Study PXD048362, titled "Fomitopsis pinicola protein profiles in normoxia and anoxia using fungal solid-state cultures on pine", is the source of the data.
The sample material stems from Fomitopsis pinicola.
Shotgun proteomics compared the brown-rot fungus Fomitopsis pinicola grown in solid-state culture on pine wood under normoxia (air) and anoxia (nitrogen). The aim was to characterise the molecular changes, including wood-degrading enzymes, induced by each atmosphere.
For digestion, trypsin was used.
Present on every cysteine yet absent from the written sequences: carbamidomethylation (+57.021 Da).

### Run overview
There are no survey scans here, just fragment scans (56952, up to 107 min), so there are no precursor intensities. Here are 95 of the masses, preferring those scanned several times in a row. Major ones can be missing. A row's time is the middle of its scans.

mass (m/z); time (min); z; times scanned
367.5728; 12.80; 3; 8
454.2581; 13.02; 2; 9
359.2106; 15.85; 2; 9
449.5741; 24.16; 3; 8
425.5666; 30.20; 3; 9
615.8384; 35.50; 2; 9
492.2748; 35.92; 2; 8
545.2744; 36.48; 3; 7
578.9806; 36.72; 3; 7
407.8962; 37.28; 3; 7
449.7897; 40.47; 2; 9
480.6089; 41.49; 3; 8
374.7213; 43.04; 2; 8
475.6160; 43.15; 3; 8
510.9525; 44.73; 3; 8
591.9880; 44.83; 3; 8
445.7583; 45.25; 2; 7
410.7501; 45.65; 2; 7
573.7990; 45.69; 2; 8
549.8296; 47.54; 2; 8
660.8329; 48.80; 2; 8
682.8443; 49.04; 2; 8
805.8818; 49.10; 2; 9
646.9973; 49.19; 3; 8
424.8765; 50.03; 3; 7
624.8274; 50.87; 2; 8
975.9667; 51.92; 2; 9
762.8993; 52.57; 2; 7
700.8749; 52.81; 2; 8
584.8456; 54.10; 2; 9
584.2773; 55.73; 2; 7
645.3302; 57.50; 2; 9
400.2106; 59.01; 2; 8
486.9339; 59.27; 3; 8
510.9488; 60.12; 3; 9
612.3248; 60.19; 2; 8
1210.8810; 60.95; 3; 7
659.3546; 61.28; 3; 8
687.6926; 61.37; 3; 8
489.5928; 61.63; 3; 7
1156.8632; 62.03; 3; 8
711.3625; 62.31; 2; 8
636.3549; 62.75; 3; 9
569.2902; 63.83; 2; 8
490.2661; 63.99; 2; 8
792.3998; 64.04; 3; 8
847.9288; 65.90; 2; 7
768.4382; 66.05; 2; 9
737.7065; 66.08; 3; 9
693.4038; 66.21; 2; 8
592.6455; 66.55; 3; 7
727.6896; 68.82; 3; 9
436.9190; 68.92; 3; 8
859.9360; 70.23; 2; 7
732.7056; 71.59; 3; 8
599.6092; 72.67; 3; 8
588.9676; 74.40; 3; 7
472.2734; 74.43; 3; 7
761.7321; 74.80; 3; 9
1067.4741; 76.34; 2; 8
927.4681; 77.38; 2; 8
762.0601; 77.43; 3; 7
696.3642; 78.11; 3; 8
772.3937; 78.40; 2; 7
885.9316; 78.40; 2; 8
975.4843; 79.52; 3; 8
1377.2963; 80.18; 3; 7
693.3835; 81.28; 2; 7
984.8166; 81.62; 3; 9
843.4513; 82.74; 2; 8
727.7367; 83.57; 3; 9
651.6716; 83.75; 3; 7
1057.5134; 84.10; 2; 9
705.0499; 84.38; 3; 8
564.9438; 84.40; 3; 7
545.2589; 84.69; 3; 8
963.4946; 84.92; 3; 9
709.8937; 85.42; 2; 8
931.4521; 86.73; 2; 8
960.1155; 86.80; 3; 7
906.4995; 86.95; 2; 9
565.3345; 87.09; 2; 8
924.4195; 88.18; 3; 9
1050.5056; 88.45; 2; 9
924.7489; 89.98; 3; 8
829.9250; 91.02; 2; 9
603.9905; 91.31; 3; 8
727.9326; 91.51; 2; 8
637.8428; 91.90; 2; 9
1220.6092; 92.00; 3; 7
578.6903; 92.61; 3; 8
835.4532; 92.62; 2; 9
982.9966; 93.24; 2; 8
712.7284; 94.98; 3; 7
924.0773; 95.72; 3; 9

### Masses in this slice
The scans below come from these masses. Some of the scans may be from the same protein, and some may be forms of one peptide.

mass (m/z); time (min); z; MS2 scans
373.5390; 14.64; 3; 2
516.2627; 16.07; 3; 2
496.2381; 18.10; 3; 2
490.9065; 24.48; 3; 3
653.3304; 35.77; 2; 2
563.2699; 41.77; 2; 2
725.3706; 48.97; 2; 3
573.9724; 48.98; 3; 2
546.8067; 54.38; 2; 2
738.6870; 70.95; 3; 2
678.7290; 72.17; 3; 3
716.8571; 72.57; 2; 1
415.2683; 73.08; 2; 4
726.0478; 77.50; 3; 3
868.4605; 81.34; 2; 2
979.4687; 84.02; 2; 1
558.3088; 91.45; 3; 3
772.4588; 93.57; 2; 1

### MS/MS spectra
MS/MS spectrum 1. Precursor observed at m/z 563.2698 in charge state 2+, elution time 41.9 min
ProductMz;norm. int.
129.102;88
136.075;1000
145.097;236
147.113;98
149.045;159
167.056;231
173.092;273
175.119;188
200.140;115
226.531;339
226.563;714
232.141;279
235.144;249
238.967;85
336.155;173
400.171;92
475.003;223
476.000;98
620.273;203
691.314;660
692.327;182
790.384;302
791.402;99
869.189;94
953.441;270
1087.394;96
Peak labels:
m/z 175.119: y1 +R
m/z 232.141: y2 +G
m/z 620.273: y5 +SWD
m/z 691.314: y6 +A
m/z 790.384: y7 +V
m/z 953.441: y8 +Y
m/z 173.092: b2 +TA
m/z 336.155: b3 +Y
m/z 145.097: a2
m/z 136.075: imm(Y)
Rank 1: TAYVASWDGR - confident

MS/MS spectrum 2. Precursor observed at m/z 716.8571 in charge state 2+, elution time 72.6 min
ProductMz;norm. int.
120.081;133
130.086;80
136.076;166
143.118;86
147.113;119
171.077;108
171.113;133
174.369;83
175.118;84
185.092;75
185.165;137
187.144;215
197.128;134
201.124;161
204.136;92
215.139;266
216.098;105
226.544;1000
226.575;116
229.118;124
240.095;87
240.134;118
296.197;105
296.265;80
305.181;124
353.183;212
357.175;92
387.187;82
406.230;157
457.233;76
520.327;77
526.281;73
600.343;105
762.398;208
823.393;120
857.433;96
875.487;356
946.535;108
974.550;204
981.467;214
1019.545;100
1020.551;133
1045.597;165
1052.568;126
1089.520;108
Peak labels:
m/z 175.118: y1 +R
m/z 823.393: y7
m/z 981.467: y9 +SA
m/z 240.095: b2 +(pyro)-QQ
m/z 353.183: b3 +L
m/z 136.076: imm(Y)
Rank 1: (pyro)-QQLVSAGYDDVVR - probable

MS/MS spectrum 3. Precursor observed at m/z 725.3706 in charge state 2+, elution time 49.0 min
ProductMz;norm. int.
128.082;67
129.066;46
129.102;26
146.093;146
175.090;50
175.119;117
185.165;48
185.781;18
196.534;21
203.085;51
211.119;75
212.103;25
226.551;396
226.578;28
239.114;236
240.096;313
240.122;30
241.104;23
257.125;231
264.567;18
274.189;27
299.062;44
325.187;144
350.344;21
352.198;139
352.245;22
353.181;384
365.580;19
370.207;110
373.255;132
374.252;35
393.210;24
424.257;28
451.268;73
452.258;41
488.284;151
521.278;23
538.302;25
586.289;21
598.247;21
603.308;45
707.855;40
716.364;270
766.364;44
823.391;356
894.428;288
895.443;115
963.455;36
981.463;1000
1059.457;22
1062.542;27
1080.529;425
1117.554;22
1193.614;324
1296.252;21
Relative to scan 2, the neutral mass is about 17.03 Da heavier. Recurring here: that scan's y1, y7 and y9. Shifted by that mass: that scan's b2 to 257.125, b3 to 370.207.
Peak labels:
m/z 175.119: y1 +R
m/z 274.189: y2 +V
m/z 373.255: y3 +V
m/z 488.284: y4 +D
m/z 603.308: y5 +D
m/z 766.364: y6 +Y
m/z 823.391: y7 +G
m/z 894.428: y8 +A
m/z 981.463: y9 +S
m/z 1080.529: y10 +V
m/z 1193.614: y11 +L
m/z 257.125: b2 +QQ
m/z 370.207: b3 +L
m/z 586.289: y5-NH3
m/z 963.455: y9-H2O
m/z 239.114: b2-H2O
m/z 240.096: b2-NH3
m/z 352.198: b3-H2O
m/z 353.181: b3-NH3
m/z 451.268: b4-H2O
m/z 538.302: b5-H2O
m/z 716.364: parent-H2O 2+
m/z 129.066: int. AG
Rank 1: QQLVSAGYDDVVR - confident

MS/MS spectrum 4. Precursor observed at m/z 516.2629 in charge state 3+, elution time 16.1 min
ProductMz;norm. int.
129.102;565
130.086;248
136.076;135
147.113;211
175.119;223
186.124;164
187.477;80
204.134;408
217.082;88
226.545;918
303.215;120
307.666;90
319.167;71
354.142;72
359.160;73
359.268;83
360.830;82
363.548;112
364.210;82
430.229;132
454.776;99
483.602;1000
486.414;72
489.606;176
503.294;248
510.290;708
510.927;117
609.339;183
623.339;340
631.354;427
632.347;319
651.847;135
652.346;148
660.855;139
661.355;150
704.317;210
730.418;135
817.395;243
Peak labels: no assignments
Rank 1: no reliable match

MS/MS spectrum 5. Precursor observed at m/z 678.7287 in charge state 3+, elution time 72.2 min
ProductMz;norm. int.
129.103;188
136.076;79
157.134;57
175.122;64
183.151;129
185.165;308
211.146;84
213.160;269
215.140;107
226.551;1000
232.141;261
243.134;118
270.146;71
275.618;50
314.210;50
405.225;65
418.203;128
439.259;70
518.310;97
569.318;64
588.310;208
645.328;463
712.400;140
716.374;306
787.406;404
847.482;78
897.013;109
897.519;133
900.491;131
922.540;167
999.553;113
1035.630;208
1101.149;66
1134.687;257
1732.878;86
Peak labels:
m/z 175.122: y1 +R
m/z 232.141: y2 +G
m/z 418.203: y4 +AD
m/z 588.310: y6 +GI
m/z 645.328: y7 +G
m/z 716.374: y8 +A
m/z 787.406: y9 +A
m/z 900.491: y10 +I
m/z 999.553: y11 +V
m/z 712.400: b7
m/z 405.225: b8 2+ +P
m/z 922.540: b9 +I
m/z 1035.630: b10 +I
m/z 518.310: b10 2+
m/z 1134.687: b11 +V
m/z 183.151: int. PL-CO
m/z 185.165: int. IV-CO
m/z 211.146: int. PL
m/z 213.160: int. IV
m/z 215.140: int. LT
Rank 1: KSPLTGQPIIVIAAGGIADGR - confident

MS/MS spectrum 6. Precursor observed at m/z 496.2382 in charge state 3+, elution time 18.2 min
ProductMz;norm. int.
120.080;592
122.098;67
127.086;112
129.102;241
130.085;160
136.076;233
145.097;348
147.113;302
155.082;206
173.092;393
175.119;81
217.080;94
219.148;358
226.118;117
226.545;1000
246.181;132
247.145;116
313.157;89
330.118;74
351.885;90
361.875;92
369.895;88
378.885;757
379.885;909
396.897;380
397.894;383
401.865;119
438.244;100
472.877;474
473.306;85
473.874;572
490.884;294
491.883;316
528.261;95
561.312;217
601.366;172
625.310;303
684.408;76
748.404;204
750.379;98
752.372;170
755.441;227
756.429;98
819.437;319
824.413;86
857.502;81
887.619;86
Peak labels:
m/z 147.113: y1 +K
m/z 528.261: y4 +PM(ox)H
m/z 625.310: y5 +P
m/z 313.157: y5 2+
m/z 824.413: y8 +AGA
m/z 247.145: b2 +FV
m/z 129.102: y1-H2O
m/z 130.085: y1-NH3
m/z 561.312: y5-CH4SO
m/z 219.148: a2
m/z 120.080: imm(F)
Rank 1: FVASEEAGAPPM(ox)HK - probable
Probably mixed in: ATAM(ox)QNLVK [z=2] - b2 173.092, y2 246.181, y4 473.306, y5 601.366, y6 748.404, y7 819.437

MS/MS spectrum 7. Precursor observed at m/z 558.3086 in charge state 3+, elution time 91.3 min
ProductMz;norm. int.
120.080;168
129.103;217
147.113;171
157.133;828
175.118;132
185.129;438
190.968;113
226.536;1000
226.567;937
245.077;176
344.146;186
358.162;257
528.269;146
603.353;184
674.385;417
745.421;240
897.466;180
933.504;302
Peak labels:
m/z 147.113: y1 +K
m/z 603.353: y5
m/z 674.385: y6 +A
m/z 745.421: y7 +A
m/z 933.504: y9 +ST
m/z 185.129: b2 +AI
m/z 528.269: b5 +VDE
m/z 129.103: y1-H2O
m/z 157.133: a2
m/z 245.077: int. DE
m/z 344.146: int. VDE
m/z 358.162: int. DEL
Rank 1: AIVDELVSTAAQSLQK - probable

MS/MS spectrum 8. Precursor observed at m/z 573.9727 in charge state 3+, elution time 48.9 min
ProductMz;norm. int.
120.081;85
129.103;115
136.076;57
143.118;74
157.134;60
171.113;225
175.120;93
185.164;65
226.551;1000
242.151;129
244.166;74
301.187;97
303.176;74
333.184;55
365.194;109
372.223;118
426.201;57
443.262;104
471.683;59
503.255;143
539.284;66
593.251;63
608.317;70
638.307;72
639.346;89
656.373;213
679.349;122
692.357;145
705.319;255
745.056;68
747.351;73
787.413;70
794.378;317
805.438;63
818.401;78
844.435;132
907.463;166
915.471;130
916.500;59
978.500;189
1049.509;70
Peak labels:
m/z 244.166: y2 +PK
m/z 301.187: y3 +G
m/z 372.223: y4 +A
m/z 443.262: y5 +A
m/z 656.373: y7 +NV
m/z 787.413: y8 +M
m/z 844.435: y9 +G
m/z 915.471: y10 +A
m/z 365.194: b3 +INH
m/z 692.357: b6 +PVM
m/z 805.438: b7 +L
m/z 129.103: y1-H2O
m/z 639.346: y7-NH3
Rank 1: INHPVMLAGMNVAAGPK - confident
Probably mixed in: VAALDANAFTR [z=2] - b2 171.113, y1 175.120, b3 242.151, y5 608.317, y6 679.349, y7 794.378, y8 907.463, y9 978.500

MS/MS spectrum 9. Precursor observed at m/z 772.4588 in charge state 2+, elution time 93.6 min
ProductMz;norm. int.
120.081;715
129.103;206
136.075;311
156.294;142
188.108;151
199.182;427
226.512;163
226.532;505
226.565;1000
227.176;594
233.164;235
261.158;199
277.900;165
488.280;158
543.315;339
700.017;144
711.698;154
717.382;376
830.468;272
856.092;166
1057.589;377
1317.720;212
Peak labels:
m/z 543.315: y5
m/z 717.382: y7 +SS
m/z 830.468: y8 +I
m/z 1057.589: y10 +NL
m/z 1317.720: y12 +FI
m/z 227.176: b2 +II
m/z 129.103: y1-H2O
m/z 199.182: a2
m/z 120.081: imm(F)
Rank 1: IIFINLISSPEGLK - probable

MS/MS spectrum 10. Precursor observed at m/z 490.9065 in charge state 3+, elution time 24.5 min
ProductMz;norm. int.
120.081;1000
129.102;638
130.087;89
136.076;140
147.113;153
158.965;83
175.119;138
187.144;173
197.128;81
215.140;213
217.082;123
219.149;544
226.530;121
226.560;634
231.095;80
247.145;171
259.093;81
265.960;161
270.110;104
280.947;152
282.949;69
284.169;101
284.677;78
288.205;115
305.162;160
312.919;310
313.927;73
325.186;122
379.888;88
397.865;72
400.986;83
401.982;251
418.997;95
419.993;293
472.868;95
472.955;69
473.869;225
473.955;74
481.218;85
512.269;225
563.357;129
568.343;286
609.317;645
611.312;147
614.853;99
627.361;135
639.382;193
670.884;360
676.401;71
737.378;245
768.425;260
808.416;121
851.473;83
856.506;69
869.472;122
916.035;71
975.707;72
Compared with scan 6, this peptide measures about 16.00 Da lighter. Recurring here: that scan's b2 and y1. Moved by the same mass, divided by the ion's charge: scan 6's y4 to 512.269, y5 to 609.317, y5 2+ to 305.162, y8 to 808.416.
Peak labels:
m/z 147.113: y1 +K
m/z 284.169: y2 +H
m/z 512.269: y4 +PM
m/z 609.317: y5 +P
m/z 305.162: y5 2+
m/z 737.378: y7 +GA
m/z 808.416: y8 +A
m/z 247.145: b2 +FV
m/z 129.102: y1-H2O
m/z 130.087: y1-NH3
m/z 219.149: a2
m/z 120.081: imm(F)
Rank 1: FVASEEAGAPPMHK - confident

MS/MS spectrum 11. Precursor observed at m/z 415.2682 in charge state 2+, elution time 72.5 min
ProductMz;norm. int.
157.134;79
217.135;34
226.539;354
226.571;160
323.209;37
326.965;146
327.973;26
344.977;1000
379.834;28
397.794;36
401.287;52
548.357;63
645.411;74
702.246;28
Peak labels:
m/z 401.287: y3 +LLR
m/z 548.357: y4 +F
m/z 645.411: y5 +P
m/z 323.209: y5 2+
m/z 157.134: a2
Rank 1: ALPFLLR - probable

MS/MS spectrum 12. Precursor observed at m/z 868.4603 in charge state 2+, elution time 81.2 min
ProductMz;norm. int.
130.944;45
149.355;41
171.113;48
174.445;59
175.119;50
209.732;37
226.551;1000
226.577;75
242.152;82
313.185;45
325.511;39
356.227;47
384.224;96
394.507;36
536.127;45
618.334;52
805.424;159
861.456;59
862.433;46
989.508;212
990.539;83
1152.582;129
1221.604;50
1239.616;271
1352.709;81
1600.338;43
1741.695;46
Peak labels:
m/z 175.119: y1 +R
m/z 618.334: y5
m/z 861.456: y8 +SGV
m/z 989.508: y10 +GA
m/z 1152.582: y11 +Y
m/z 1239.616: y12 +S
m/z 1352.709: y13 +L
m/z 171.113: b2 +GL
m/z 242.152: b3 +A
m/z 313.185: b4 +A
m/z 384.224: b5 +A
m/z 1221.604: y12-H2O
m/z 356.227: a5
Rank 1: GLAAALSYGASGVWVGTR - confident

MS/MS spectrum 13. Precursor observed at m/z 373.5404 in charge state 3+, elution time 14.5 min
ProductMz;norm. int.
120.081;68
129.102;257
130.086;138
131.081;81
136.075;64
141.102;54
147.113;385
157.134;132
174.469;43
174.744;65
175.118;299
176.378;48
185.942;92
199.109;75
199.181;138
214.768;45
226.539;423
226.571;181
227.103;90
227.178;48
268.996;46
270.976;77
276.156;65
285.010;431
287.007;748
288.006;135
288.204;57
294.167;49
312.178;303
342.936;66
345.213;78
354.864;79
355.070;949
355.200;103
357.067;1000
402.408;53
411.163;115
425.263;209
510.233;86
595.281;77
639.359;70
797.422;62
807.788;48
Peak labels:
m/z 175.118: y1 +R
m/z 312.178: y2 +H
m/z 425.263: y3 +I
m/z 639.359: y5 +DV
m/z 797.422: y7 +SA
m/z 595.281: b6
m/z 294.167: y2-H2O
m/z 157.134: a2
Rank 1: ALHSADVIHR - probable / ALHSADVLHR - unlikely
The I/L forms fit the peaks equally well.

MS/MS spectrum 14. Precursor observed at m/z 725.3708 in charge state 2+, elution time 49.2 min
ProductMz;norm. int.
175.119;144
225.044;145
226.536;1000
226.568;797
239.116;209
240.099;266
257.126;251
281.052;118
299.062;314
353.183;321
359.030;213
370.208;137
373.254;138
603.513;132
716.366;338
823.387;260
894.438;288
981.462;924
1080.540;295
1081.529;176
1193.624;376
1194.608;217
The same precursor as scan 3 and at about the same time. Shared peaks include that scan's b3, y1, y3, y7, y8, y9, y10 and y11.
Peak labels:
m/z 175.119: y1 +R
m/z 373.254: y3 +VV
m/z 823.387: y7
m/z 894.438: y8 +A
m/z 981.462: y9 +S
m/z 1080.540: y10 +V
m/z 1193.624: y11 +L
m/z 257.126: b2 +QQ
m/z 370.208: b3 +L
m/z 239.116: b2-H2O
m/z 240.099: b2-NH3
m/z 353.183: b3-NH3
m/z 716.366: parent-H2O 2+
Rank 1: QQLVSAGYDDVVR - confident

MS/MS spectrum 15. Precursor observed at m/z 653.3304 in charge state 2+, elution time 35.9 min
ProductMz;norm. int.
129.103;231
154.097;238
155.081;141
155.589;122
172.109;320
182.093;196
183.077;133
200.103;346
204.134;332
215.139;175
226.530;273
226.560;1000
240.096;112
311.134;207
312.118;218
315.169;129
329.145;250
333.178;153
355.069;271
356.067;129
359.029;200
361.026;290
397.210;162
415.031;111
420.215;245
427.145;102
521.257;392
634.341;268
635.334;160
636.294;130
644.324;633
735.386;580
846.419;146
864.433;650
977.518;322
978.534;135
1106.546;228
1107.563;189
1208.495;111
Peak labels:
m/z 204.134: y2 +GK
m/z 333.178: y3 +E
m/z 420.215: y4 +S
m/z 521.257: y5 +T
m/z 634.341: y6 +L
m/z 864.433: y8 +E(me)S
m/z 977.518: y9 +I
m/z 1106.546: y10 +E
m/z 200.103: b2 +QA
m/z 329.145: b3 +E
m/z 129.103: y1-H2O
m/z 315.169: y3-H2O
m/z 846.419: y8-H2O
m/z 182.093: b2-H2O
m/z 183.077: b2-NH3
m/z 311.134: b3-H2O
m/z 312.118: b3-NH3
m/z 172.109: a2
m/z 644.324: parent-H2O 2+
m/z 215.139: int. LT
Rank 1: QAEIE(me)SLTSEGK - unlikely

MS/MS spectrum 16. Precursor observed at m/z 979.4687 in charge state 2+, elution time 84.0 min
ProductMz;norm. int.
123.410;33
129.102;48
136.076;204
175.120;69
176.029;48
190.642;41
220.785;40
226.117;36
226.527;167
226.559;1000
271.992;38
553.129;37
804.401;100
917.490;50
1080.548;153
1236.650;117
Peak labels:
m/z 175.120: y1 +R
m/z 804.401: y6
m/z 917.490: y7 +I
m/z 1080.548: y8 +Y
m/z 1236.650: y10 +GV
m/z 136.076: imm(Y)
Rank 1: AVYGTDDGVYISNLWER - probable

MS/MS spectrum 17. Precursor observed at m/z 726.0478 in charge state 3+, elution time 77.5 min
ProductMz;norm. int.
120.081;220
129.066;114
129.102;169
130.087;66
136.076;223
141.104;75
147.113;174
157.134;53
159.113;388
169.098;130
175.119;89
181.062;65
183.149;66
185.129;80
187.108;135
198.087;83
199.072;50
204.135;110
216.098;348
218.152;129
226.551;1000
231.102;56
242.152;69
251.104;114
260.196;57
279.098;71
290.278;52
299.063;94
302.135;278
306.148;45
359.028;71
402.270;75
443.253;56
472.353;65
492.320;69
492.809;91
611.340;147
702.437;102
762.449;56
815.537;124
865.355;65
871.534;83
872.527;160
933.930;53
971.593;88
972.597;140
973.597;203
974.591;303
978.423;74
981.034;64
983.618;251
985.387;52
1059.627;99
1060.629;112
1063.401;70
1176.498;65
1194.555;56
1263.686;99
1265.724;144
Peak labels:
m/z 147.113: y1 +K
m/z 260.196: y2 +I
m/z 472.353: y4 +VI
m/z 702.437: y6 +TE
m/z 815.537: y7 +L
m/z 983.618: y9 +PA
m/z 492.320: y9 2+
m/z 981.034: y17 2+
m/z 216.098: b2 +TN
m/z 129.102: y1-H2O
m/z 130.087: y1-NH3
m/z 198.087: b2-H2O
m/z 199.072: b2-NH3
m/z 1063.401: b9-NH3
m/z 1176.498: b10-NH3
m/z 443.253: int. LTEV
m/z 611.340: int. PALTEV
m/z 136.076: imm(Y)
Rank 1: TNYDYTHGQLPALTEVIIK - probable

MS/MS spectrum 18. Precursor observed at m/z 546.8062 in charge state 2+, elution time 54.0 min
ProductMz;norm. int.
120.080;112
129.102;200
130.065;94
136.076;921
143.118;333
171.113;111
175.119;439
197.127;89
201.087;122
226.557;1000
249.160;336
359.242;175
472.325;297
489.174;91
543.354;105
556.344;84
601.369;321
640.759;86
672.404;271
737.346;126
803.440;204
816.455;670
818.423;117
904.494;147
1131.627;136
Peak labels:
m/z 175.119: y1 +R
m/z 359.242: y3 +AI
m/z 472.325: y4 +I
m/z 543.354: y5 +A
m/z 816.455: y8 +GTD
m/z 249.160: a2
m/z 143.118: int. LG-CO
m/z 171.113: int. LG
m/z 136.076: imm(Y)
Rank 1: YLGTDAIAIR - confident

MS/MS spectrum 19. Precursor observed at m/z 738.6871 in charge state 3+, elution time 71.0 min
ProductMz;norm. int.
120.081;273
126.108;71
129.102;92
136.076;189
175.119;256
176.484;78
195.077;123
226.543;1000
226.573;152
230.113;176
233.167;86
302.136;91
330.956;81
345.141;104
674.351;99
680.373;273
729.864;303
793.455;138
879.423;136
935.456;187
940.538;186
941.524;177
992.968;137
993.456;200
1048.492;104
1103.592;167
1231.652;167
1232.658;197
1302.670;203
Peak labels:
m/z 175.119: y1 +R
m/z 680.373: y5
m/z 793.455: y6 +I
m/z 940.538: y7 +F
m/z 1103.592: y8 +Y
m/z 1231.652: y9 +Q
m/z 1302.670: y10 +A
m/z 935.456: y15 2+
m/z 992.968: y16 2+ +D
m/z 230.113: b2 +TQ
m/z 345.141: b3 +D
m/z 1048.492: y17-NH3 2+
m/z 120.081: imm(F)
m/z 136.076: imm(Y)
m/z 1232.658: y9 iso1
Rank 1: TQDLSDDHAQYFIYQTLR - confident

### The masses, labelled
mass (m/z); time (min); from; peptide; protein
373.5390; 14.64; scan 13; ALHSADVIHR; Mitogen-activated protein kinase (S8F5X1)
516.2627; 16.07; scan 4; not assigned; -
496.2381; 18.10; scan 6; FVASEEAGAPPM(ox)HK; Uncharacterized protein (S8ESN2)
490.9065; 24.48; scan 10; FVASEEAGAPPMHK; Uncharacterized protein (S8ESN2)
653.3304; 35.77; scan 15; QAEIE(me)SLTSEGK (only a guess); Uncharacterized protein (S8ESN2), if the peptide is right
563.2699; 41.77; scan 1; TAYVASWDGR; Uncharacterized protein (S8ESN2)
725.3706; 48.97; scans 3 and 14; QQLVSAGYDDVVR; Uncharacterized protein (S8ESN2)
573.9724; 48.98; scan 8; INHPVMLAGMNVAAGPK; Uncharacterized protein (S8ESN2)
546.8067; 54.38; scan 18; YLGTDAIAIR; mRNA 3'-end-processing protein RNA14 (S8FN90)
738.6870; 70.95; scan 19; TQDLSDDHAQYFIYQTLR; Mitogen-activated protein kinase (S8F5X1)
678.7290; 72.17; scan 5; KSPLTGQPIIVIAAGGIADGR; Uncharacterized protein (S8ESN2)
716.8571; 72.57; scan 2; (pyro)-QQLVSAGYDDVVR; Uncharacterized protein (S8ESN2)
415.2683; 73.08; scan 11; ALPFLLR; RNA helicase (S8FNK7)
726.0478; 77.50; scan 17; TNYDYTHGQLPALTEVIIK; Uncharacterized protein (S8ESN2)
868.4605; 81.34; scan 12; GLAAALSYGASGVWVGTR; Uncharacterized protein (S8ESN2)
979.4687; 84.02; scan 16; AVYGTDDGVYISNLWER; CNH-domain-containing protein (S8EEJ6)
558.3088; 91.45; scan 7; AIVDELVSTAAQSLQK; Uncharacterized protein (S8ESN2)
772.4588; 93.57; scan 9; IIFINLISSPEGLK; uracil phosphoribosyltransferase (S8EZH0)

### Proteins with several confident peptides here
- Scans 1, 2, 3, 5, 6, 7, 8, 10, 12, 14 and 17: 8 peptides of Uncharacterized protein (FOMPIDRAFT_1021091, S8ESN2, Fomitopsis schrenkii). These scans cover residues 18-34, 92-110, 190-255, 269-278 and 327-342 of its 358 residues. Scan 15 may belong here too.
- Scans 13 and 19: 2 peptides of Mitogen-activated protein kinase (FOMPIDRAFT_1166875, S8F5X1, Fomitopsis schrenkii). These scans cover residues 135-152 and 156-165 of its 384 residues.